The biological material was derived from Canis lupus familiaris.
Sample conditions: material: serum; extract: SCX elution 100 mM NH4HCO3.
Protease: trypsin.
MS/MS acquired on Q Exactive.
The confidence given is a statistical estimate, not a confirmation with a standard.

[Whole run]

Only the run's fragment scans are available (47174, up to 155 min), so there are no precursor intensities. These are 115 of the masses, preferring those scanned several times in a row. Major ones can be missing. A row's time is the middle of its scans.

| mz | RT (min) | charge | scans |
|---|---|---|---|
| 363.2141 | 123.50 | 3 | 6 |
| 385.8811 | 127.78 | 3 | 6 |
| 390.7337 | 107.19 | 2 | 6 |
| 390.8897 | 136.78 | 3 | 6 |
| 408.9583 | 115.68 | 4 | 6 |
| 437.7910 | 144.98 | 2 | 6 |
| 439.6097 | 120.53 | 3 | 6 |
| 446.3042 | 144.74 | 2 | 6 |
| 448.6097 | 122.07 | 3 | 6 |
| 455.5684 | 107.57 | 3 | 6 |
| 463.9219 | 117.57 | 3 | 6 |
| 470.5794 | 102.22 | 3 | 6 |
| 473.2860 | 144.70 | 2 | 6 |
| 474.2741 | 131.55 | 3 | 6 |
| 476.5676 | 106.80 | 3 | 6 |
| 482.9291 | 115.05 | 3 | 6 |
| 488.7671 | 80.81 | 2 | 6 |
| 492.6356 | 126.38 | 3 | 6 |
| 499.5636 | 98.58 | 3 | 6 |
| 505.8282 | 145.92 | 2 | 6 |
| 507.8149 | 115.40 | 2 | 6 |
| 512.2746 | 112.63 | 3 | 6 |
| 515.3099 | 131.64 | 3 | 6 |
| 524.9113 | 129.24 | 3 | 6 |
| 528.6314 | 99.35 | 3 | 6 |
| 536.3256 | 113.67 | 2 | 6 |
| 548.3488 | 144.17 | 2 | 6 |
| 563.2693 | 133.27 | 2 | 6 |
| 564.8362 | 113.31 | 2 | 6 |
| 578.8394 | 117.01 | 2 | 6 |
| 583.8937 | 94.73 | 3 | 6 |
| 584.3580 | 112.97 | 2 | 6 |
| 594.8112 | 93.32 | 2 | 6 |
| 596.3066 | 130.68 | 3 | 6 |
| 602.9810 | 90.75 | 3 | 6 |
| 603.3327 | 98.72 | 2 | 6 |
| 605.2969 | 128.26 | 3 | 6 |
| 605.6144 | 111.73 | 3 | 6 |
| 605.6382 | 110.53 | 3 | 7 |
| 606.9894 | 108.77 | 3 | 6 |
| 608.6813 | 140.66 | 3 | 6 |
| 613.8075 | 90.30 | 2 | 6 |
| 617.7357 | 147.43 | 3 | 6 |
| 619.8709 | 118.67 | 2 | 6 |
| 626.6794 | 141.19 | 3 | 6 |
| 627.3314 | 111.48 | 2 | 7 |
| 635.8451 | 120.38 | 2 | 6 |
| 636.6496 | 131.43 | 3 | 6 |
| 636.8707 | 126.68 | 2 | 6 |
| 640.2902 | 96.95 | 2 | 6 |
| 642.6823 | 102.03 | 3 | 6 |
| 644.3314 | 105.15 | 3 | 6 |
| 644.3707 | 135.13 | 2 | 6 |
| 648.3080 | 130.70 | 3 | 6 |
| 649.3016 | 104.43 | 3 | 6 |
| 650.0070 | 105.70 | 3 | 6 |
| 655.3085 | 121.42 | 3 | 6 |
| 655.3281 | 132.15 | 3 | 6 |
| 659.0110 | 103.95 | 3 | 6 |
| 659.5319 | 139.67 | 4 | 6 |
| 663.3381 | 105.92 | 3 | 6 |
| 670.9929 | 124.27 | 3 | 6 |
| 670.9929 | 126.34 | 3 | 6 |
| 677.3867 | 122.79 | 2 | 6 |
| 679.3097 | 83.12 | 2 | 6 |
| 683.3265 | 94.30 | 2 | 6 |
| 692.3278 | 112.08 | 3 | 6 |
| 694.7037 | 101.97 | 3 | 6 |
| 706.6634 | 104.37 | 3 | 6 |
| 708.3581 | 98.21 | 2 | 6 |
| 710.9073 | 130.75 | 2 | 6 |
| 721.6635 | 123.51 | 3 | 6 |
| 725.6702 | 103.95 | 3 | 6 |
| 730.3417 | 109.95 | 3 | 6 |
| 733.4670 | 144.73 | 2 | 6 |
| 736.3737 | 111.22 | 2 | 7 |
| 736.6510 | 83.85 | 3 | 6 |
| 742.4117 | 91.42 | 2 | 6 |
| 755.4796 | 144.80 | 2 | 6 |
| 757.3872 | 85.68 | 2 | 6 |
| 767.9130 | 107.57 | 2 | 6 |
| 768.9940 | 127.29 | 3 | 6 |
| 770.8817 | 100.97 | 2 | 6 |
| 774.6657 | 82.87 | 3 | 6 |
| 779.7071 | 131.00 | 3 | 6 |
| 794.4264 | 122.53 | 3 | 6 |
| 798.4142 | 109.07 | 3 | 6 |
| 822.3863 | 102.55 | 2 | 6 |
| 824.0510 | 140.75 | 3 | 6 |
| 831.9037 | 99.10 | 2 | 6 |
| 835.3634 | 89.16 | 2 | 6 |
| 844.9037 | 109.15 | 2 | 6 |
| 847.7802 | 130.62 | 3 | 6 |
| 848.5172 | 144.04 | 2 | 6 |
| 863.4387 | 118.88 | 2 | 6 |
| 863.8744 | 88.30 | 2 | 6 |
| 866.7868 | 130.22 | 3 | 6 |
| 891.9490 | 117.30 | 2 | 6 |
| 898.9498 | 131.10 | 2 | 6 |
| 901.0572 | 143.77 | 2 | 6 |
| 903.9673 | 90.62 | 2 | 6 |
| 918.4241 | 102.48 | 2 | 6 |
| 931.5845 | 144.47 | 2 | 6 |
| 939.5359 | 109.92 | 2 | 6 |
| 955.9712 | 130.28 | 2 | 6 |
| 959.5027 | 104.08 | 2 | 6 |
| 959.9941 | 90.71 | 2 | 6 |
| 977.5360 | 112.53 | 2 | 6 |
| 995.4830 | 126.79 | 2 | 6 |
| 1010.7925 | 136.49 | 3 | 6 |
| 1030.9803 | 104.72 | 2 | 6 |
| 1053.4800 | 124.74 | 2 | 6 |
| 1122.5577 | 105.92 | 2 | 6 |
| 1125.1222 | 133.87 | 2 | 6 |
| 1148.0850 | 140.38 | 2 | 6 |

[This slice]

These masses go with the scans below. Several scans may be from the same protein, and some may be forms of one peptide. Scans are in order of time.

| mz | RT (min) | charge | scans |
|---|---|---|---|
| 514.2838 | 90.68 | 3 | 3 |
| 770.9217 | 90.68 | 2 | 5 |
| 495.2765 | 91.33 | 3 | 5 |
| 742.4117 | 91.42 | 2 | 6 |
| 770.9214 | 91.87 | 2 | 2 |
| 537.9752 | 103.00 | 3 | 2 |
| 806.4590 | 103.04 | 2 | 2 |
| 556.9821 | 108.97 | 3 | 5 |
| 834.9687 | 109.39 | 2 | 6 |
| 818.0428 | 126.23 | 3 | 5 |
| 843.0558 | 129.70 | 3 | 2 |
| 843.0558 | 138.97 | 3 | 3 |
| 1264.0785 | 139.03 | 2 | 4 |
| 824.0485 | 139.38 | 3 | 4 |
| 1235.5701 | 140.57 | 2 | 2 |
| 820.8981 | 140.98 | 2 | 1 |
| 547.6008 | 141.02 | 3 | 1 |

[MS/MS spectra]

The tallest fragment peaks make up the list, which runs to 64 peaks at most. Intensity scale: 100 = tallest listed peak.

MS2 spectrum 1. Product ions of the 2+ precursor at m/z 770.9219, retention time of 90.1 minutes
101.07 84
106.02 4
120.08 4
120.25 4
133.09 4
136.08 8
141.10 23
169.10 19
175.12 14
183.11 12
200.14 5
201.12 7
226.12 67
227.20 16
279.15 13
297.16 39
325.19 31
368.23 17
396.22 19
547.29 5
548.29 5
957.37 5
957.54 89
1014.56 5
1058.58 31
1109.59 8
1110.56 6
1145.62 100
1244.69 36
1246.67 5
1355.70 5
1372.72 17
Ion assignments: 175.12 (y1 +R); 547.29 (y4 +E[Carbamidomethyl]VS); 957.54 (y8); 1058.58 (y9 +T); 1145.62 (y10 +S); 1244.69 (y11 +V); 169.10 (b2 +AP); 297.16 (b3 +Q); 396.22 (b4 +V); 279.15 (b3-18); 141.10 (a2); 368.23 (a4); 226.12 (int PQ); 325.19 (int PQV); 101.07 (Q immonium)
Potential peptides:
1. APQVSTPTLVE[Carbamidomethyl]VSR (prob. 0.70)

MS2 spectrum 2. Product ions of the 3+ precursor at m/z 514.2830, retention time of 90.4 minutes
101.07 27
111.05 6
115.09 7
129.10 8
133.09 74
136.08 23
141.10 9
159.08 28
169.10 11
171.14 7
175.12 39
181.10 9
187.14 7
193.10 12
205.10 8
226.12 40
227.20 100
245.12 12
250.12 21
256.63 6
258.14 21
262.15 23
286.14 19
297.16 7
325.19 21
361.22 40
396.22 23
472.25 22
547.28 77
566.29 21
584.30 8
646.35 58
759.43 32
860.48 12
Ion assignments: 175.12 (y1 +R); 262.15 (y2 +S); 361.22 (y3 +V); 547.28 (y4 +E[Carbamidomethyl]); 646.35 (y5 +V); 759.43 (y6 +L); 860.48 (y7 +T); 169.10 (b2 +AP); 297.16 (b3 +Q); 396.22 (b4 +V); 584.30 (b6 +ST); 245.12 (y2-17); 566.29 (b6-18); 141.10 (a2); 226.12 (int PQ); 258.14 (int VE[Carbamidomethyl]-28); 286.14 (int VE[Carbamidomethyl]); 325.19 (int PQV); 101.07 (Q immonium)
Potential peptides:
1. APQVSTPTLVE[Carbamidomethyl]VSR (prob. 0.90)

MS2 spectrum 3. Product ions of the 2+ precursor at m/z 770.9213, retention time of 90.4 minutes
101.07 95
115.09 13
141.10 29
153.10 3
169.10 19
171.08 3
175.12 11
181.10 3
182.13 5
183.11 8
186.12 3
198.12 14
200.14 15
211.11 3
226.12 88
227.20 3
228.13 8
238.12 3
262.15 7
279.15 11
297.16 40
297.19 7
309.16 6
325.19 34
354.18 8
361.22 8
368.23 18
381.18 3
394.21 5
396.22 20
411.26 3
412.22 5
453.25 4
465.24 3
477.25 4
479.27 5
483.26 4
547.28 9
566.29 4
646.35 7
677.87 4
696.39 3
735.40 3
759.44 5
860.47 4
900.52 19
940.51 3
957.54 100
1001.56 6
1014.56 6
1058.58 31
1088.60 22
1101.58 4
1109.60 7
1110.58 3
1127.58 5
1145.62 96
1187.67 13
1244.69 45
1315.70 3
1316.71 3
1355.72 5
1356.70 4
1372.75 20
The same neutral mass as scan 2, at another charge and at about the same time. Shared peaks include that scan's b3, b4, y1, y2, y3, y4, y5 and y6.
Ion assignments: 175.12 (y1 +R); 262.15 (y2 +S); 361.22 (y3 +V); 547.28 (y4 +E[Carbamidomethyl]); 646.35 (y5 +V); 759.44 (y6 +L); 957.54 (y8 +PT); 479.27 (y8^2+); 1058.58 (y9 +T); 1145.62 (y10 +S); 1244.69 (y11 +V); 1372.75 (y12 +Q); 735.40 (y13^2+ +P); 169.10 (b2 +AP); 297.16 (b3 +Q); 396.22 (b4 +V); 483.26 (b5 +S); 940.51 (y8-17); 1355.72 (y12-17); 677.87 (y12-18^2+); 279.15 (b3-18); 465.24 (b5-18); 566.29 (b6-18); 141.10 (a2); 368.23 (a4); 198.12 (int PQ-28); 200.14 (int QV-28); 226.12 (int PQ); 228.13 (int QV); 325.19 (int PQV); 411.26 (int PTLV); 412.22 (int PQVS); 696.39 (int PTLVE[Carbamidomethyl]V); 101.07 (Q immonium)
Potential peptides:
1. APQVSTPTLVE[Carbamidomethyl]VSR (prob. 0.90)

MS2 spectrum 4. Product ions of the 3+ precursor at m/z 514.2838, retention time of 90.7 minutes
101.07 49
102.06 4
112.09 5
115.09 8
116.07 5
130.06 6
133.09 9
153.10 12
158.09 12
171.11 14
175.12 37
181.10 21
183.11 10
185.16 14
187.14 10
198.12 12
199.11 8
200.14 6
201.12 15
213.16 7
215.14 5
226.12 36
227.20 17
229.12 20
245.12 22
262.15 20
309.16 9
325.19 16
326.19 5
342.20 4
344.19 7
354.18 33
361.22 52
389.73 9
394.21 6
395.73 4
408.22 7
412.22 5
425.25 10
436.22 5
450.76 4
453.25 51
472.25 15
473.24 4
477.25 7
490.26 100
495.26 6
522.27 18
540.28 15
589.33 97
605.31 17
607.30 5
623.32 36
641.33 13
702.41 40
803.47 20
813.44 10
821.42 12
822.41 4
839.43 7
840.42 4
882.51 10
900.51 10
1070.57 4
The same neutral mass as scan 3, in a different charge state and at about the same time. A modification may sit on another residue here, which would move the fragments between the two sites. The peaks in common include that scan's y1, y2 and y3.
Ion assignments: 175.12 (y1 +R); 262.15 (y2 +S); 361.22 (y3 +V); 490.26 (y4 +E); 589.33 (y5 +V); 702.41 (y6 +L); 803.47 (y7 +T); 900.51 (y8 +P); 450.76 (y8^2+); 226.12 (b2 +[Carbamidomethyl]-AP); 354.18 (b3 +Q); 453.25 (b4 +V); 540.28 (b5 +S); 641.33 (b6 +T); 839.43 (b8 +PT); 158.09 (y1-17); 245.12 (y2-17); 344.19 (y3-17); 472.25 (y4-18); 473.24 (y4-17); 882.51 (y8-18); 436.22 (b4-17); 522.27 (b5-18); 623.32 (b6-18); 821.42 (b8-18); 101.07 (a1); 198.12 (a2); 326.19 (a3); 425.25 (a4); 171.11 (int TP-28); 181.10 (int TP-18); 185.16 (int LV-28); 187.14 (int TL-28); 199.11 (int TP); 201.12 (int VE-28); 213.16 (int LV); 215.14 (int TL); 229.12 (int VE); 325.19 (int PQV); 342.20 (int LVE); 412.22 (int PQVS); 102.06 (E immonium); 112.09 (R-17 immonium)
Potential peptides:
1. [Carbamidomethyl]-APQVSTPTLVEVSR (prob. 0.70)

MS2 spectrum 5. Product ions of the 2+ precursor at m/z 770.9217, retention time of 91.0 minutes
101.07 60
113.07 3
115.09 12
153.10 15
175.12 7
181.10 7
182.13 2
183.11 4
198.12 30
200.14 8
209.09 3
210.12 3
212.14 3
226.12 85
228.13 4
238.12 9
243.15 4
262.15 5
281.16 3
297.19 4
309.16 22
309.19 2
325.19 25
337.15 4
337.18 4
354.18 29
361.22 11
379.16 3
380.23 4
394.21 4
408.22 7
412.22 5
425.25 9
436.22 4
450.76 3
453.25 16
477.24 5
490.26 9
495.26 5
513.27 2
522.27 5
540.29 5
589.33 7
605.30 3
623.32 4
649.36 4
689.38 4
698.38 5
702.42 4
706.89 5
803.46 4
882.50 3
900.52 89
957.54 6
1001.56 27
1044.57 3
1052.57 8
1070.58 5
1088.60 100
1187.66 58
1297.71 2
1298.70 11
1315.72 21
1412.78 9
Ion assignments: 175.12 (y1 +R); 262.15 (y2 +S); 361.22 (y3 +V); 490.26 (y4 +E); 589.33 (y5 +V); 702.42 (y6 +L); 803.46 (y7 +T); 900.52 (y8 +P); 450.76 (y8^2+); 1001.56 (y9 +T); 1088.60 (y10 +S); 1187.66 (y11 +V); 1315.72 (y12 +Q); 1412.78 (y13 +P); 706.89 (y13^2+); 226.12 (b2 +[Carbamidomethyl]-AP); 354.18 (b3 +Q); 453.25 (b4 +V); 882.50 (y8-18); 1070.58 (y10-18); 1297.71 (y12-18); 1298.70 (y12-17); 649.36 (y12-18^2+); 698.38 (y13-17^2+); 337.15 (b3-17); 436.22 (b4-17); 522.27 (b5-18); 623.32 (b6-18); 101.07 (a1); 198.12 (a2); 425.25 (a4); 200.14 (int QV-28); 228.13 (int QV); 325.19 (int PQV); 412.22 (int PQVS); 513.27 (int PQVST)
Potential peptides:
1. [Carbamidomethyl]-APQVSTPTLVEVSR (prob. 0.40)

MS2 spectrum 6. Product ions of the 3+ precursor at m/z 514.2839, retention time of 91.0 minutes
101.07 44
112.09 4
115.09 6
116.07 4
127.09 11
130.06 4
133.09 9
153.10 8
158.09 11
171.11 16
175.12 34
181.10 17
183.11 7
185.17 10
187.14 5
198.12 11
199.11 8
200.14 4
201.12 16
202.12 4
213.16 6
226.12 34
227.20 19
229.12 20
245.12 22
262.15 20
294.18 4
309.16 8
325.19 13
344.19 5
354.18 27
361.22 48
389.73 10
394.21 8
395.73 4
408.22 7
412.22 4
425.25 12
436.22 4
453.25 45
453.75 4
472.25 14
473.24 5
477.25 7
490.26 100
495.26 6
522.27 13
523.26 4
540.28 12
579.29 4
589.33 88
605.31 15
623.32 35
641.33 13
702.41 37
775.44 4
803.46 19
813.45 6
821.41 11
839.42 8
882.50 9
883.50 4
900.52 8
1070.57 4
The same neutral mass as scan 3, in a different charge state. A modification may sit on another residue here, which would move the fragments between the two sites. The peaks in common include that scan's y1, y2 and y3.
Ion assignments: 175.12 (y1 +R); 262.15 (y2 +S); 361.22 (y3 +V); 490.26 (y4 +E); 589.33 (y5 +V); 702.41 (y6 +L); 803.46 (y7 +T); 900.52 (y8 +P); 226.12 (b2 +[Carbamidomethyl]-AP); 354.18 (b3 +Q); 453.25 (b4 +V); 540.28 (b5 +S); 641.33 (b6 +T); 839.42 (b8 +PT); 158.09 (y1-17); 245.12 (y2-17); 344.19 (y3-17); 472.25 (y4-18); 882.50 (y8-18); 883.50 (y8-17); 436.22 (b4-17); 522.27 (b5-18); 623.32 (b6-18); 821.41 (b8-18); 101.07 (a1); 198.12 (a2); 425.25 (a4); 171.11 (int TP-28); 181.10 (int TP-18); 185.17 (int LV-28); 199.11 (int TP); 201.12 (int VE-28); 213.16 (int LV); 229.12 (int VE); 325.19 (int PQV); 412.22 (int PQVS); 112.09 (R-17 immonium)
Potential peptides:
1. [Carbamidomethyl]-APQVSTPTLVEVSR (prob. 0.75)

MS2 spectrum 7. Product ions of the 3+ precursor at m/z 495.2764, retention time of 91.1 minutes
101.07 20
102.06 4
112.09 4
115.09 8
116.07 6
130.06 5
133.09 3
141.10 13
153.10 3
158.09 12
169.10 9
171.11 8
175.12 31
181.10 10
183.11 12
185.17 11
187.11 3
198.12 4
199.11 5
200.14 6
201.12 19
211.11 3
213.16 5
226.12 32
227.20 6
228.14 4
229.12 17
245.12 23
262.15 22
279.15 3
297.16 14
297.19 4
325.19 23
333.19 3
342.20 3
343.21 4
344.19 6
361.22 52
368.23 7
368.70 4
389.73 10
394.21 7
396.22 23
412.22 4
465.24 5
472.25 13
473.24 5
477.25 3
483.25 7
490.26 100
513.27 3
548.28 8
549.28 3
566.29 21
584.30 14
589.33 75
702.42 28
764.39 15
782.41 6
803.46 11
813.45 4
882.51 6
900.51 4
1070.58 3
Compared with scan 2, this peptide measures about 57.02 Da lighter. Shared peaks include that scan's b2, b3, b4, b6, y1, y2 and y3. Moved by the same mass: scan 2's y4 to 490.26, y5 to 589.33, y6 to 702.42, y7 to 803.46.
Ion assignments: 175.12 (y1 +R); 262.15 (y2 +S); 361.22 (y3 +V); 490.26 (y4 +E); 589.33 (y5 +V); 702.42 (y6 +L); 803.46 (y7 +T); 900.51 (y8 +P); 169.10 (b2 +AP); 297.16 (b3 +Q); 396.22 (b4 +V); 483.25 (b5 +S); 584.30 (b6 +T); 782.41 (b8 +PT); 158.09 (y1-17); 245.12 (y2-17); 343.21 (y3-18); 344.19 (y3-17); 472.25 (y4-18); 473.24 (y4-17); 882.51 (y8-18); 1070.58 (y10-18); 279.15 (b3-18); 465.24 (b5-18); 566.29 (b6-18); 764.39 (b8-18); 141.10 (a2); 368.23 (a4); 171.11 (int TP-28); 181.10 (int TP-18); 185.17 (int LV-28); 187.11 (int VS); 198.12 (int PQ-28); 199.11 (int TP); 200.14 (int QV-28); 201.12 (int VE-28); 211.11 (int VE-18); 213.16 (int LV); 226.12 (int PQ); 228.14 (int QV); 229.12 (int VE); 325.19 (int PQV); 342.20 (int LVE); 412.22 (int PQVS); 513.27 (int PQVST); 101.07 (Q immonium); 102.06 (E immonium); 112.09 (R-17 immonium)
Potential peptides:
1. APQVSTPTLVEVSR (prob. 0.99)

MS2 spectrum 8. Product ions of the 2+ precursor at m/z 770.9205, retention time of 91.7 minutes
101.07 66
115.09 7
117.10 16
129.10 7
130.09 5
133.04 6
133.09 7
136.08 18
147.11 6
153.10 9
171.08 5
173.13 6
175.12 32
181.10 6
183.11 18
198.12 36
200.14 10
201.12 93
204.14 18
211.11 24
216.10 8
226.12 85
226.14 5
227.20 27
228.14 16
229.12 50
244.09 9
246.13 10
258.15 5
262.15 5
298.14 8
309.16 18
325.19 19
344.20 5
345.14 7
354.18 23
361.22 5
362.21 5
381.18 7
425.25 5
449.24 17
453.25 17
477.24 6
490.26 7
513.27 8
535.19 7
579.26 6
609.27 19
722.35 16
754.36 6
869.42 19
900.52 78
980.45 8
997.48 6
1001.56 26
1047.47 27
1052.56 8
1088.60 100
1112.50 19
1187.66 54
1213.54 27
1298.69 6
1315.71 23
Same neutral mass as scan 2, at another charge. A modification may sit on another residue here, which would move the fragments between the two sites. The peaks in common include that scan's y1, y2 and y3.
Ion assignments: 175.12 (y1 +R); 262.15 (y2 +S); 361.22 (y3 +V); 490.26 (y4 +E); 900.52 (y8); 1001.56 (y9 +T); 1088.60 (y10 +S); 1187.66 (y11 +V); 226.12 (b2 +[Carbamidomethyl]-AP); 354.18 (b3 +Q); 453.25 (b4 +V); 1298.69 (y12-17); 101.07 (a1); 198.12 (a2); 425.25 (a4); 200.14 (int QV-28); 201.12 (int VE-28); 211.11 (int VE-18); 228.14 (int QV); 229.12 (int VE); 325.19 (int PQV); 513.27 (int PQVST)
Potential peptides:
1. [Carbamidomethyl]-APQVSTPTLVEVSR (prob. 0.55)

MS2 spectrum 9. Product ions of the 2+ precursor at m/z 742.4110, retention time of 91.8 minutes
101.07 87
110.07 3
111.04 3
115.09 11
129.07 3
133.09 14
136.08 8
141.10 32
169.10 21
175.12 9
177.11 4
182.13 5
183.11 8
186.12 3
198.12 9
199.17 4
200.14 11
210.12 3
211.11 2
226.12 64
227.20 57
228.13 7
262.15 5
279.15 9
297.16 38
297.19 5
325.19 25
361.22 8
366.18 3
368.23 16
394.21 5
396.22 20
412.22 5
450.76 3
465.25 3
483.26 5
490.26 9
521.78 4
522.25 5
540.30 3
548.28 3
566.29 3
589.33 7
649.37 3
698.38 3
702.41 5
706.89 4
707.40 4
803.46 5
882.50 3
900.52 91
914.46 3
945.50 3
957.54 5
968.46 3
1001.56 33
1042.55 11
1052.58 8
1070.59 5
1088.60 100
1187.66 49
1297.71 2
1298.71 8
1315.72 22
Same neutral mass as scan 7, at another charge. Recurring here: scan 7's y1, y2, y3, y4, y5, y6, y7 and y8.
Ion assignments: 175.12 (y1 +R); 262.15 (y2 +S); 361.22 (y3 +V); 490.26 (y4 +E); 589.33 (y5 +V); 702.41 (y6 +L); 803.46 (y7 +T); 900.52 (y8 +P); 450.76 (y8^2+); 1001.56 (y9 +T); 1088.60 (y10 +S); 1187.66 (y11 +V); 1315.72 (y12 +Q); 706.89 (y13^2+ +P); 169.10 (b2 +AP); 297.16 (b3 +Q); 396.22 (b4 +V); 483.26 (b5 +S); 882.50 (y8-18); 1070.59 (y10-18); 1297.71 (y12-18); 1298.71 (y12-17); 698.38 (y13-17^2+); 279.15 (b3-18); 465.25 (b5-18); 566.29 (b6-18); 141.10 (a2); 368.23 (a4); 198.12 (int PQ-28); 200.14 (int QV-28); 226.12 (int PQ); 228.13 (int QV); 325.19 (int PQV); 412.22 (int PQVS); 540.30 (int PTLVE); 101.07 (Q immonium)
Potential peptides:
1. APQVSTPTLVEVSR (prob. 0.99)
Another precursor seems to contribute: GQAHQPSVYVLPPSREELSK, charge 3, m/z 741.39; its peaks: 522.25 (b5); 945.50 (y8); 968.46 (b9); 1042.55 (y9)

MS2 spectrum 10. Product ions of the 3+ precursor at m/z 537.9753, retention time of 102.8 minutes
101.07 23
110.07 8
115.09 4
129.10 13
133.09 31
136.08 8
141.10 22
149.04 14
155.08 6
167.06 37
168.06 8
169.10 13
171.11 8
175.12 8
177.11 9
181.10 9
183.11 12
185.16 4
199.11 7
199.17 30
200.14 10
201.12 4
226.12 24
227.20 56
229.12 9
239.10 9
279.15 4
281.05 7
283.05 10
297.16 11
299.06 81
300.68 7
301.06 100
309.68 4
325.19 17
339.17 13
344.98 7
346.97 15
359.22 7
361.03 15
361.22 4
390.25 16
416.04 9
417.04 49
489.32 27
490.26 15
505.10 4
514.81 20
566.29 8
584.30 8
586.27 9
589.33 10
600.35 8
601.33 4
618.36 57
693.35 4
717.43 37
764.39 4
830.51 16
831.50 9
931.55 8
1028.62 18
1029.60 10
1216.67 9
Against scan 3, the neutral mass is about 71.08 Da heavier. Shared peaks include that scan's b2 and b3. Moved by the same mass, divided by the ion's charge: that scan's y4 to 618.36 (y5 here), y5 to 717.43 (y6 here), y6 to 830.51 (y7 here), y8 to 1028.62 (y9 here), y8^2+ to 514.81 (y9^2+ here).
Ion assignments: 390.25 (y3 +SRK); 489.32 (y4 +V); 618.36 (y5 +E); 309.68 (y5^2+); 717.43 (y6 +V); 359.22 (y6^2+); 830.51 (y7 +L); 931.55 (y8 +T); 1028.62 (y9 +P); 514.81 (y9^2+); 169.10 (b2 +AP); 297.16 (b3 +Q); 584.30 (b6 +VST); 129.10 (y1-18); 600.35 (y5-18); 601.33 (y5-17); 300.68 (y5-18^2+); 279.15 (b3-18); 566.29 (b6-18); 764.39 (b8-18); 141.10 (a2); 325.19 (int PQV); 101.07 (Q immonium)
Potential peptides:
1. APQVSTPTLVEVSRK (prob. 0.99)

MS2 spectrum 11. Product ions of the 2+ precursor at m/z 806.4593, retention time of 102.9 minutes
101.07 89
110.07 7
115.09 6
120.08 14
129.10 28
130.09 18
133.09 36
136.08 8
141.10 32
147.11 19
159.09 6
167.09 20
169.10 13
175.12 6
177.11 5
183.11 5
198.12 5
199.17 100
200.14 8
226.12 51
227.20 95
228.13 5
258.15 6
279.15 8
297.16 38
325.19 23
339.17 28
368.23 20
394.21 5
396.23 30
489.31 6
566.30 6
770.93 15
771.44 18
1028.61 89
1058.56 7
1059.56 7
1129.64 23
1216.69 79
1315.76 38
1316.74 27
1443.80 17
Same neutral mass as scan 10, at another charge and at about the same time. Shared peaks include that scan's b2, b3, y4 and y9.
Ion assignments: 147.11 (y1 +K); 489.31 (y4 +VSR); 1028.61 (y9); 1129.64 (y10 +T); 1216.69 (y11 +S); 1315.76 (y12 +V); 1443.80 (y13 +Q); 770.93 (y14^2+ +P); 169.10 (b2 +AP); 297.16 (b3 +Q); 396.23 (b4 +V); 129.10 (y1-18); 130.09 (y1-17); 279.15 (b3-18); 566.30 (b6-18); 141.10 (a2); 368.23 (a4); 198.12 (int PQ-28); 200.14 (int QV-28); 226.12 (int PQ); 228.13 (int QV); 325.19 (int PQV); 101.07 (Q immonium); 771.44 (y14^2+ isotope)
Potential peptides:
1. APQVSTPTLVEVSRK (prob. 0.99)

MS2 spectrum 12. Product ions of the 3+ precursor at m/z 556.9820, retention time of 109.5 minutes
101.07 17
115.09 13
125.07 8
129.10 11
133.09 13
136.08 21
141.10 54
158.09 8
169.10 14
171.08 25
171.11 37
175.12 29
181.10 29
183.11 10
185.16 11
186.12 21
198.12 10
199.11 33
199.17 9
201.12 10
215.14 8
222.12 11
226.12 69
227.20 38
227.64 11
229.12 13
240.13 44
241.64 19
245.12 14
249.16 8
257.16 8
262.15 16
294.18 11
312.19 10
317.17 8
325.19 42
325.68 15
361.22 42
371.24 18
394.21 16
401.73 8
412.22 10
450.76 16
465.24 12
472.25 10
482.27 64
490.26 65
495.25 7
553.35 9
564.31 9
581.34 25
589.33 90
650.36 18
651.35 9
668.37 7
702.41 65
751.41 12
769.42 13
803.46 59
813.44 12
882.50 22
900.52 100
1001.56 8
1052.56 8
Compared with scan 3, the neutral mass is about 128.10 Da heavier. Recurring here: scan 3's y1, y2 and y3.
Ion assignments: 175.12 (y1 +R); 262.15 (y2 +S); 361.22 (y3 +V); 490.26 (y4 +E); 589.33 (y5 +V); 702.41 (y6 +L); 803.46 (y7 +T); 900.52 (y8 +P); 450.76 (y8^2+); 1001.56 (y9 +T); 186.12 (b1 +[Carbamidomethyl]-K); 257.16 (b2 +A); 482.27 (b4 +PQ); 241.64 (b4^2+); 581.34 (b5 +V); 668.37 (b6 +S); 769.42 (b7 +T); 158.09 (y1-17); 245.12 (y2-17); 472.25 (y4-18); 882.50 (y8-18); 240.13 (b2-17); 169.10 (b3-17^2+); 465.24 (b4-17); 564.31 (b5-17); 650.36 (b6-18); 325.68 (b6-18^2+); 751.41 (b7-18); 553.35 (a5); 171.11 (int TP-28); 181.10 (int TP-18); 198.12 (int PQ-28); 199.11 (int TP); 201.12 (int VE-28); 215.14 (int TL); 226.12 (int PQ); 229.12 (int VE); 294.18 (int PTL-18); 312.19 (int PTL); 325.19 (int PQV); 412.22 (int PQVS); 101.07 (Q immonium)
Potential peptides:
1. [Carbamidomethyl]-KAPQVSTPTLVEVSR (prob. 0.85)

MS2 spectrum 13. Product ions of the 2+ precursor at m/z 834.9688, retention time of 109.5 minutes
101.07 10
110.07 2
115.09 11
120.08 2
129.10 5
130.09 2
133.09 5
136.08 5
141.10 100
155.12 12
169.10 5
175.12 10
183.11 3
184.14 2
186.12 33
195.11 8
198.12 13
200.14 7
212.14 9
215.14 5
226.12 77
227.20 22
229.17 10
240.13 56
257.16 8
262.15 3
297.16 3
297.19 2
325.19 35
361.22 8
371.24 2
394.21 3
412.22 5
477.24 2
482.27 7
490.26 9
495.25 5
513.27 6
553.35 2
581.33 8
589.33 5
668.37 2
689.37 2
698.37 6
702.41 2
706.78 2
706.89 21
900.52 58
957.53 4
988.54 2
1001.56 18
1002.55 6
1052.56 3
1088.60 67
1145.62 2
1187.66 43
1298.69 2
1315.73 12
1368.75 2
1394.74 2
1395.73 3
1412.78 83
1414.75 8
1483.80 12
Same neutral mass as scan 12, in a different charge state and at about the same time. Shared peaks include scan 12's y1, y2, y3, y4, y5, y6, y8 and y9.
Ion assignments: 175.12 (y1 +R); 262.15 (y2 +S); 361.22 (y3 +V); 490.26 (y4 +E); 589.33 (y5 +V); 702.41 (y6 +L); 900.52 (y8 +PT); 1001.56 (y9 +T); 1088.60 (y10 +S); 1187.66 (y11 +V); 1315.73 (y12 +Q); 1412.78 (y13 +P); 706.89 (y13^2+); 1483.80 (y14 +A); 186.12 (b1 +[Carbamidomethyl]-K); 257.16 (b2 +A); 482.27 (b4 +PQ); 581.33 (b5 +V); 668.37 (b6 +S); 1298.69 (y12-17); 1395.73 (y13-17); 698.37 (y13-17^2+); 240.13 (b2-17); 229.17 (a2); 553.35 (a5); 141.10 (int AP-28); 169.10 (int AP); 198.12 (int PQ-28); 215.14 (int TL); 226.12 (int PQ); 297.16 (int APQ); 325.19 (int PQV); 412.22 (int PQVS); 513.27 (int PQVST); 101.07 (Q immonium)
Potential peptides:
1. [Carbamidomethyl]-KAPQVSTPTLVEVSR (prob. 0.75)
2. K[Carbamidomethyl]APQVSTPTLVEVSR (prob. 0.15)
The site of the modification is ambiguous.

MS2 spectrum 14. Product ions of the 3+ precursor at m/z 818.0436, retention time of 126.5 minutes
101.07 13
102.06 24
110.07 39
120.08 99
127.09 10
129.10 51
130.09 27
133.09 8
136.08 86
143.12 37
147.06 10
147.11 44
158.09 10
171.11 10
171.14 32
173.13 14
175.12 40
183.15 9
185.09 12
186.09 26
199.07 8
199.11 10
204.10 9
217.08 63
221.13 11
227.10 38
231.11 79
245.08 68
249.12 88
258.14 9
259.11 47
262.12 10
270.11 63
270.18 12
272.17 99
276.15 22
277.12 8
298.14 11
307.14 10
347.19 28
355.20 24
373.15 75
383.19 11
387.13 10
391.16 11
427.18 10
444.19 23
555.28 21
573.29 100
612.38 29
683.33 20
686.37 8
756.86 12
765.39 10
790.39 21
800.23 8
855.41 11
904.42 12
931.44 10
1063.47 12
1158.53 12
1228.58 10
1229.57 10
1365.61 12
Ion assignments: 147.11 (y1 +K); 276.15 (y2 +E); 347.19 (y3 +A); 573.29 (y5 +PE); 686.37 (y6 +L); 1228.58 (y11); 683.33 (y12^2+ +H); 756.86 (y13^2+ +F); 931.44 (y16^2+ +TFT); 277.12 (b2 +EF); 391.16 (b3 +N); 129.10 (y1-18); 130.09 (y1-17); 258.14 (y2-18); 555.28 (y5-18); 259.11 (b2-18); 373.15 (b3-18); 444.19 (b4-18); 102.06 (a1); 249.12 (a2); 199.11 (int PE-28); 227.10 (int PE); 262.12 (int FN); 298.14 (int PEA); 427.18 (int PEAE); 110.07 (H immonium); 120.08 (F immonium); 1229.57 (y11 isotope)
Potential peptides:
1. EFNAETFTFHAD[Dehydrated]LC[Carbamidomethyl]TLPEAEK (prob. 0.65)
2. EFNAETFTFHADLC[Carbamidomethyl]T[Dehydrated]LPEAEK (prob. 0.15)
The site of the modification is ambiguous.

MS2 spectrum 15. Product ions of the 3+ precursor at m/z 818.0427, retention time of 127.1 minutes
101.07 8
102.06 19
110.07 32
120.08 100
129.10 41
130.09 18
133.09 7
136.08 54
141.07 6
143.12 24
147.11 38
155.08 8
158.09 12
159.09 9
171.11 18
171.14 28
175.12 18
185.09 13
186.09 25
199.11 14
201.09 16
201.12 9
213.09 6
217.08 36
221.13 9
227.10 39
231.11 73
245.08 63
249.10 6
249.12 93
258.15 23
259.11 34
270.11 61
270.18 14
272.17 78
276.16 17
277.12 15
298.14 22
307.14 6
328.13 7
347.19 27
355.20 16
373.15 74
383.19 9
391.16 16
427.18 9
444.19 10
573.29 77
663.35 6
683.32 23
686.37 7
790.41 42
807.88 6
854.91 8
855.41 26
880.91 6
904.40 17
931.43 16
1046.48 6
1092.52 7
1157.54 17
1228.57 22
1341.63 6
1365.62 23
Ion assignments: 147.11 (y1 +K); 276.16 (y2 +E); 347.19 (y3 +A); 573.29 (y5 +PE); 686.37 (y6 +L); 1157.54 (y10); 1228.57 (y11 +A); 1365.62 (y12 +H); 683.32 (y12^2+); 880.91 (y15^2+ +FTF); 931.43 (y16^2+ +T); 277.12 (b2 +EF); 391.16 (b3 +N); 129.10 (y1-18); 130.09 (y1-17); 258.15 (y2-18); 259.11 (b2-18); 373.15 (b3-18); 444.19 (b4-18); 102.06 (a1); 249.12 (a2); 199.11 (int PE-28); 201.09 (int AE); 227.10 (int PE); 298.14 (int PEA); 427.18 (int PEAE); 110.07 (H immonium); 120.08 (F immonium)
Potential peptides:
1. EFNAETFTFHAD[Dehydrated]LC[Carbamidomethyl]TLPEAEK (prob. 0.70)
2. EFNAETFTFHADLC[Carbamidomethyl]T[Dehydrated]LPEAEK (prob. 0.15)
The site of the modification is ambiguous.

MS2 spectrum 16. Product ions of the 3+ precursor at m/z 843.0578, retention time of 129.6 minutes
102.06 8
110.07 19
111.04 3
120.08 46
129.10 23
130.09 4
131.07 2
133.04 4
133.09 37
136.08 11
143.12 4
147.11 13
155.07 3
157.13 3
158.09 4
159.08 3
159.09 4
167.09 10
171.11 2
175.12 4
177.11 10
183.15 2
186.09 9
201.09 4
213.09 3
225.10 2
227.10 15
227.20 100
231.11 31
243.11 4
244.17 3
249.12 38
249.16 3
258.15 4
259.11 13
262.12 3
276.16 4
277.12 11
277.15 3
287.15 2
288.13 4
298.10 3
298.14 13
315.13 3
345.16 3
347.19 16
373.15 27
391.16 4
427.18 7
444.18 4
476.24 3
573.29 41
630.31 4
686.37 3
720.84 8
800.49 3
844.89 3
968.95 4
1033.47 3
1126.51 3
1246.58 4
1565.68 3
Ion assignments: 147.11 (y1 +K); 276.16 (y2 +E); 347.19 (y3 +A); 476.24 (y4 +E); 573.29 (y5 +P); 287.15 (y5^2+); 686.37 (y6 +L); 1246.58 (y11); 720.84 (y12^2+ +H[Carbamidomethyl]); 844.89 (y14^2+ +TF); 968.95 (y16^2+ +TF); 1033.47 (y17^2+ +E); 277.12 (b2 +EF); 391.16 (b3 +N); 1126.51 (b19^2+); 129.10 (y1-18); 130.09 (y1-17); 258.15 (y2-18); 259.11 (b2-18); 373.15 (b3-18); 444.18 (b4-18); 102.06 (a1); 249.12 (a2); 201.09 (int AE); 227.10 (int PE); 262.12 (int FN); 298.14 (int PEA); 315.13 (int NAE); 427.18 (int PEAE); 110.07 (H immonium); 120.08 (F immonium); 133.04 (C(cam) immonium)
Potential peptides:
1. EFNAETFTFH[Carbamidomethyl]ADLC[Carbamidomethyl]TLPEAEK (prob. 0.85)

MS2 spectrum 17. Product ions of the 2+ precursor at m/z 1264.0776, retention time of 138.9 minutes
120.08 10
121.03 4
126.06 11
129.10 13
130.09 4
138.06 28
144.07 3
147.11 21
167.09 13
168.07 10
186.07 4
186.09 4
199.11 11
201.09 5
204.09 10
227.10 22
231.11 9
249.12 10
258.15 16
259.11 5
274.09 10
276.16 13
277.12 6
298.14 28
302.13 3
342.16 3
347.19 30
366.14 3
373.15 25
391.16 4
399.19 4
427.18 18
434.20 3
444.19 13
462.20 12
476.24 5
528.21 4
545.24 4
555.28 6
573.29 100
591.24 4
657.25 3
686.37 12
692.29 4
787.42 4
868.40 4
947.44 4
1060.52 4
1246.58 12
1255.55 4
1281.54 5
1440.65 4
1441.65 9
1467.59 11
Same neutral mass as scan 16, in a different charge state, but 9 min later. Recurring here: scan 16's b3, y1, y2, y3, y4, y5, y6 and y11.
Ion assignments: 147.11 (y1 +K); 276.16 (y2 +E); 347.19 (y3 +A); 476.24 (y4 +E); 573.29 (y5 +P); 686.37 (y6 +L); 787.42 (y7 +T); 947.44 (y8 +C[Carbamidomethyl]); 1246.58 (y11 +ADL); 277.12 (b2 +EF); 391.16 (b3 +N); 462.20 (b4 +A); 591.24 (b5 +E); 692.29 (b6 +T); 1281.54 (b10); 129.10 (y1-18); 130.09 (y1-17); 258.15 (y2-18); 555.28 (y5-18); 259.11 (b2-18); 373.15 (b3-18); 444.19 (b4-18); 249.12 (a2); 434.20 (a4); 1255.55 (prec-17^2+); 186.09 (int NA); 199.11 (int PE-28); 201.09 (int AE); 227.10 (int PE); 298.14 (int PEA); 302.13 (int AET); 342.16 (int FH[Carbamidomethyl]); 427.18 (int PEAE); 120.08 (F immonium)
Potential peptides:
1. EFNAETFTFH[Carbamidomethyl]ADLC[Carbamidomethyl]TLPEAEK (prob. 0.70)

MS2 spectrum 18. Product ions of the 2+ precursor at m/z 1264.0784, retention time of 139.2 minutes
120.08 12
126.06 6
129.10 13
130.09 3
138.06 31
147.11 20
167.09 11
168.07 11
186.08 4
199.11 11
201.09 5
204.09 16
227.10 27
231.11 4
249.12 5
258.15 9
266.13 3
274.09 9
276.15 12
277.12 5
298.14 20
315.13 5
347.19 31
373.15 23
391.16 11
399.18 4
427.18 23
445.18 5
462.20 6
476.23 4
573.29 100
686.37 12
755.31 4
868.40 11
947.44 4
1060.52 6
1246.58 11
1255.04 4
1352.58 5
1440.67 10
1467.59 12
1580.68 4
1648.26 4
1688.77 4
The same neutral mass as scan 16, at another charge, but 10 min later. Recurring here: that scan's b3, y1, y2, y3, y4, y5, y6 and y11.
Ion assignments: 147.11 (y1 +K); 276.15 (y2 +E); 347.19 (y3 +A); 476.23 (y4 +E); 573.29 (y5 +P); 686.37 (y6 +L); 947.44 (y8 +C[Carbamidomethyl]T); 1060.52 (y9 +L); 1246.58 (y11 +AD); 1440.67 (y12 +H[Carbamidomethyl]); 1688.77 (y14 +TF); 277.12 (b2 +EF); 391.16 (b3 +N); 462.20 (b4 +A); 1352.58 (b11); 1467.59 (b12 +D); 1580.68 (b13 +L); 129.10 (y1-18); 130.09 (y1-17); 258.15 (y2-18); 373.15 (b3-18); 249.12 (a2); 1255.04 (prec-18^2+); 199.11 (int PE-28); 201.09 (int AE); 227.10 (int PE); 298.14 (int PEA); 315.13 (int NAE); 427.18 (int PEAE); 120.08 (F immonium)
Potential peptides:
1. EFNAETFTFH[Carbamidomethyl]ADLC[Carbamidomethyl]TLPEAEK (prob. 0.90)

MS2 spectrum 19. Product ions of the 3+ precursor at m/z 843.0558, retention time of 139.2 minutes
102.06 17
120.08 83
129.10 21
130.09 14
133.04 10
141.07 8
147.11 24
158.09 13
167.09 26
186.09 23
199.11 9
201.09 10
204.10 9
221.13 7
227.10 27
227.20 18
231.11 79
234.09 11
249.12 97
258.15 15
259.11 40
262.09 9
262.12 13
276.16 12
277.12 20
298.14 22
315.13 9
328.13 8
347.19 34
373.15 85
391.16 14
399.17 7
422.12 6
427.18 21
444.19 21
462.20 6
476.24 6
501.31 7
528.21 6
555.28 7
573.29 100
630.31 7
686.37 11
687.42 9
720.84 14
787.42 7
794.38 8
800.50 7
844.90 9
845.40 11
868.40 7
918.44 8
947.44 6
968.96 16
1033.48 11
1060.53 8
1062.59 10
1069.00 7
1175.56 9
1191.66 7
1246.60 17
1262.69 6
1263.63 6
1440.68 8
Same neutral mass as scan 18, in a different charge state and at about the same time. The peaks in common include scan 18's y2, y3, y4, y5, y6, y9, y11 and y12.
Ion assignments: 147.11 (y1 +K); 276.16 (y2 +E); 347.19 (y3 +A); 476.24 (y4 +E); 573.29 (y5 +P); 686.37 (y6 +L); 787.42 (y7 +T); 1060.53 (y9 +LC[Carbamidomethyl]); 1175.56 (y10 +D); 1246.60 (y11 +A); 1440.68 (y12 +H[Carbamidomethyl]); 720.84 (y12^2+); 794.38 (y13^2+ +F); 844.90 (y14^2+ +T); 918.44 (y15^2+ +F); 968.96 (y16^2+ +T); 1033.48 (y17^2+ +E); 1069.00 (y18^2+ +A); 277.12 (b2 +EF); 391.16 (b3 +N); 462.20 (b4 +A); 129.10 (y1-18); 130.09 (y1-17); 258.15 (y2-18); 555.28 (y5-18); 259.11 (b2-18); 373.15 (b3-18); 444.19 (b4-18); 102.06 (a1); 249.12 (a2); 158.09 (int NA-28); 186.09 (int NA); 199.11 (int PE-28); 201.09 (int AE); 227.10 (int PE); 234.09 (int C[Carbamidomethyl]T-28); 262.09 (int C[Carbamidomethyl]T); 262.12 (int FN); 298.14 (int PEA); 315.13 (int NAE); 427.18 (int PEAE); 120.08 (F immonium); 133.04 (C(cam) immonium); 845.40 (y14^2+ isotope)
Potential peptides:
1. EFNAETFTFH[Carbamidomethyl]ADLC[Carbamidomethyl]TLPEAEK (prob. 0.90)

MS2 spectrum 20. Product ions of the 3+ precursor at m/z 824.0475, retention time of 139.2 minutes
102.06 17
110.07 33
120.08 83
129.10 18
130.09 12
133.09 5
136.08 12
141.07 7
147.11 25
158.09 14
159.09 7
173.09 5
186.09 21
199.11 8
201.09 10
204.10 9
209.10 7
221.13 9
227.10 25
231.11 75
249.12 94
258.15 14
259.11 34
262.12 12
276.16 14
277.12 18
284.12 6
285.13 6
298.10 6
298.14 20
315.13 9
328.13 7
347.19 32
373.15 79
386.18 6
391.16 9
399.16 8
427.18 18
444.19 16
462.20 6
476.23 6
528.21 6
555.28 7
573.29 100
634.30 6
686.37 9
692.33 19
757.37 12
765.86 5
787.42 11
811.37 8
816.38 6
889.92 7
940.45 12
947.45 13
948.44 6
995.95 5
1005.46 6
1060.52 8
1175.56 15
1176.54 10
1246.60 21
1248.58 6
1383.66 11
Against scan 18, the neutral mass is about 57.02 Da lighter. Shared peaks include scan 18's y2, y3, y4, y5, y6, y8, y9 and y11. Moved by the same mass: scan 18's y12 to 1383.66.
Ion assignments: 147.11 (y1 +K); 276.16 (y2 +E); 347.19 (y3 +A); 476.23 (y4 +E); 573.29 (y5 +P); 686.37 (y6 +L); 787.42 (y7 +T); 947.45 (y8 +C[Carbamidomethyl]); 1060.52 (y9 +L); 1175.56 (y10 +D); 1246.60 (y11 +A); 1383.66 (y12 +H); 692.33 (y12^2+); 765.86 (y13^2+ +F); 816.38 (y14^2+ +T); 889.92 (y15^2+ +F); 940.45 (y16^2+ +T); 277.12 (b2 +EF); 391.16 (b3 +N); 462.20 (b4 +A); 129.10 (y1-18); 130.09 (y1-17); 258.15 (y2-18); 555.28 (y5-18); 995.95 (y17-18^2+); 259.11 (b2-18); 373.15 (b3-18); 444.19 (b4-18); 102.06 (a1); 249.12 (a2); 158.09 (int NA-28); 173.09 (int AE-28); 186.09 (int NA); 199.11 (int PE-28); 201.09 (int AE); 209.10 (int HA); 227.10 (int PE); 262.12 (int FN); 285.13 (int FH); 298.14 (int PEA); 315.13 (int NAE); 386.18 (int TFH); 427.18 (int PEAE); 110.07 (H immonium); 120.08 (F immonium)
Potential peptides:
1. EFNAETFTFHADLC[Carbamidomethyl]TLPEAEK (prob. 0.99)

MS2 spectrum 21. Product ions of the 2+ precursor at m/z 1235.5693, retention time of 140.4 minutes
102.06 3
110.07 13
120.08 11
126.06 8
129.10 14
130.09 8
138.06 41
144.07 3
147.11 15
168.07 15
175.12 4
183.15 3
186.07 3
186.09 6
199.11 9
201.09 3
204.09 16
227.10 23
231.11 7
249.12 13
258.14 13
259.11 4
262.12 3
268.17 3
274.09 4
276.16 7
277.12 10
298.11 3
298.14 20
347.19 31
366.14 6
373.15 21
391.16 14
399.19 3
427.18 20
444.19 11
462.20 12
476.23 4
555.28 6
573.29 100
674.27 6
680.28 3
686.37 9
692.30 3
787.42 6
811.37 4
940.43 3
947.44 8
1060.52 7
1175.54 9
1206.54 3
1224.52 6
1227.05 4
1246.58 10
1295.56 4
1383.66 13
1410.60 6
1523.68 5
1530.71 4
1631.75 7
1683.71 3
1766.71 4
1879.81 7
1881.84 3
Same neutral mass as scan 20, at another charge. Shared peaks include that scan's y6, y7, y8, y9, y10, y11, y12 and y16^2+.
Ion assignments: 147.11 (y1 +K); 276.16 (y2 +E); 347.19 (y3 +A); 476.23 (y4 +E); 573.29 (y5 +P); 686.37 (y6 +L); 787.42 (y7 +T); 947.44 (y8 +C[Carbamidomethyl]); 1060.52 (y9 +L); 1175.54 (y10 +D); 1246.58 (y11 +A); 1383.66 (y12 +H); 1530.71 (y13 +F); 1631.75 (y14 +T); 940.43 (y16^2+ +TF); 277.12 (b2 +EF); 391.16 (b3 +N); 462.20 (b4 +A); 1224.52 (b10); 1295.56 (b11 +A); 1410.60 (b12 +D); 1523.68 (b13 +L); 1683.71 (b14 +C[Carbamidomethyl]); 129.10 (y1-18); 130.09 (y1-17); 258.14 (y2-18); 555.28 (y5-18); 259.11 (b2-18); 373.15 (b3-18); 444.19 (b4-18); 674.27 (b6-18); 1206.54 (b10-18); 1879.81 (b16-18); 102.06 (a1); 249.12 (a2); 1227.05 (prec-17^2+); 186.09 (int NA); 199.11 (int PE-28); 201.09 (int AE); 227.10 (int PE); 262.12 (int FN); 298.14 (int PEA); 427.18 (int PEAE); 110.07 (H immonium); 120.08 (F immonium)
Potential peptides:
1. EFNAETFTFHADLC[Carbamidomethyl]TLPEAEK (prob. 0.99)

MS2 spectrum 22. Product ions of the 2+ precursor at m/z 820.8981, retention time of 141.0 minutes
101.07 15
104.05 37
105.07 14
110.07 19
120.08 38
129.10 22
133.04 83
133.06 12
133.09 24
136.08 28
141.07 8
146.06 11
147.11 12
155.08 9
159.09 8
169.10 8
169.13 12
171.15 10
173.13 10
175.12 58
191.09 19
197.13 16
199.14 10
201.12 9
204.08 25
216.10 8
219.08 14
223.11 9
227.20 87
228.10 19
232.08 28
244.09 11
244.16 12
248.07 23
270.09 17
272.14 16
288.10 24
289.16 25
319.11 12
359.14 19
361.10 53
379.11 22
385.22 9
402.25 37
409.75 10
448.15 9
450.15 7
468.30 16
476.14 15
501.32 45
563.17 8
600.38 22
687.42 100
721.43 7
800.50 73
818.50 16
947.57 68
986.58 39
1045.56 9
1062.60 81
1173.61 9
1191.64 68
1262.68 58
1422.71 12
Ion assignments: 175.12 (y1 +R); 289.16 (y2 +N); 402.25 (y3 +L); 501.32 (y4 +V); 600.38 (y5 +V); 687.42 (y6 +S); 800.50 (y7 +L); 947.57 (y8 +F); 1062.60 (y9 +D); 1191.64 (y10 +E); 1262.68 (y11 +A); 1422.71 (y12 +C[Carbamidomethyl]); 219.08 (b2 +MS); 379.11 (b3 +C[Carbamidomethyl]); 450.15 (b4 +A); 272.14 (y2-17); 385.22 (y3-17); 1045.56 (y9-17); 361.10 (b3-18); 191.09 (a2); 171.15 (int VV-28); 173.13 (int LS-28); 199.14 (int VV); 201.12 (int LS); 204.08 (int C[Carbamidomethyl]A-28); 232.08 (int C[Carbamidomethyl]A); 248.07 (int SC[Carbamidomethyl]); 319.11 (int SC[Carbamidomethyl]A); 448.15 (int SC[Carbamidomethyl]AE); 476.14 (int C[Carbamidomethyl]AED); 104.05 (M immonium); 120.08 (F immonium); 133.04 (C(cam) immonium)
Potential peptides:
1. MSC[Carbamidomethyl]AEDFLSVVLNR (prob. 0.99)

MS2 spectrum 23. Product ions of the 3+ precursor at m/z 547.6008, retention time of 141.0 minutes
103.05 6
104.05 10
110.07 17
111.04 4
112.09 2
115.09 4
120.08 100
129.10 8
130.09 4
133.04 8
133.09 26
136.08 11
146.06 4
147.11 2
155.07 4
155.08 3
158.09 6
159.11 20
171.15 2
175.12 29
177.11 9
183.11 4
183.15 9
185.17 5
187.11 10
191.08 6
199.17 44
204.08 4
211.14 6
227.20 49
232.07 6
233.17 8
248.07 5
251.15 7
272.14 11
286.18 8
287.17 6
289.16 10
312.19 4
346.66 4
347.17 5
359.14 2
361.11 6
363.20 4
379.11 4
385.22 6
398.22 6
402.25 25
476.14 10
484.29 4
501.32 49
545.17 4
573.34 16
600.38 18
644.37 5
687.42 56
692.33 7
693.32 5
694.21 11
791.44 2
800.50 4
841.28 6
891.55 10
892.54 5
The same neutral mass as scan 22, in a different charge state and at about the same time. Shared peaks include that scan's b3, y1, y2, y3, y4, y5, y6 and y7.
Ion assignments: 175.12 (y1 +R); 289.16 (y2 +N); 402.25 (y3 +L); 501.32 (y4 +V); 600.38 (y5 +V); 687.42 (y6 +S); 800.50 (y7 +L); 379.11 (b3 +MSC[Carbamidomethyl]); 694.21 (b6 +AED); 841.28 (b7 +F); 158.09 (y1-17); 272.14 (y2-17); 385.22 (y3-17); 484.29 (y4-17); 191.08 (a2); 159.11 (int SV-28); 187.11 (int SV); 204.08 (int C[Carbamidomethyl]A-28); 232.07 (int C[Carbamidomethyl]A); 248.07 (int SC[Carbamidomethyl]); 286.18 (int SVV); 476.14 (int C[Carbamidomethyl]AED); 104.05 (M immonium); 112.09 (R-17 immonium); 120.08 (F immonium); 133.04 (C(cam) immonium)
Potential peptides:
1. MSC[Carbamidomethyl]AEDFLSVVLNR (prob. 0.99)

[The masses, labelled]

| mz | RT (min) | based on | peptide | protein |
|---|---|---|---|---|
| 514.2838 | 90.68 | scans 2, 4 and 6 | APQVSTPTLVE[Carbamidomethyl]VSR | ALB |
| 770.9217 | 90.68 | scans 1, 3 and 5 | APQVSTPTLVE[Carbamidomethyl]VSR | ALB |
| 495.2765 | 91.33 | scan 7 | APQVSTPTLVEVSR | ALB |
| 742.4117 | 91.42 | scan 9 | APQVSTPTLVEVSR | ALB |
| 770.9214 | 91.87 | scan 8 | [Carbamidomethyl]-APQVSTPTLVEVSR (uncertain) | ALB, if the peptide is right |
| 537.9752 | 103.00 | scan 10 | APQVSTPTLVEVSRK | ALB |
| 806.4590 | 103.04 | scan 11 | APQVSTPTLVEVSRK | ALB |
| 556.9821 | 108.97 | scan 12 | [Carbamidomethyl]-KAPQVSTPTLVEVSR | ALB |
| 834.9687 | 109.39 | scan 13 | [Carbamidomethyl]-KAPQVSTPTLVEVSR (site uncertain) | ALB |
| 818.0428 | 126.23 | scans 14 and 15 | EFNAETFTFHAD[Dehydrated]LC[Carbamidomethyl]TLPEAEK (site uncertain) | ALB |
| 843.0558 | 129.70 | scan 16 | EFNAETFTFH[Carbamidomethyl]ADLC[Carbamidomethyl]TLPEAEK | ALB |
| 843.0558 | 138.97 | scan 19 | EFNAETFTFH[Carbamidomethyl]ADLC[Carbamidomethyl]TLPEAEK | ALB |
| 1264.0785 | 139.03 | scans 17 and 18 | EFNAETFTFH[Carbamidomethyl]ADLC[Carbamidomethyl]TLPEAEK | ALB |
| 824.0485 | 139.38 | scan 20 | EFNAETFTFHADLC[Carbamidomethyl]TLPEAEK | ALB |
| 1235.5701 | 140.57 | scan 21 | EFNAETFTFHADLC[Carbamidomethyl]TLPEAEK | ALB |
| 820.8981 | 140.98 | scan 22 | MSC[Carbamidomethyl]AEDFLSVVLNR | ALB |
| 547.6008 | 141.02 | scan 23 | MSC[Carbamidomethyl]AEDFLSVVLNR | ALB |

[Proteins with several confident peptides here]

- Scans 2, 3, 7, 9, 10, 11, 12, 13, 14, 15, 16, 18, 19, 20, 21, 22 and 23: 5 peptides of Albumin (ALB, P49822). These scans cover residues 438-453, 470-483 and 525-545 of its 608 residues. Scans 1, 4, 5, 6, 8 and 17 may belong here too.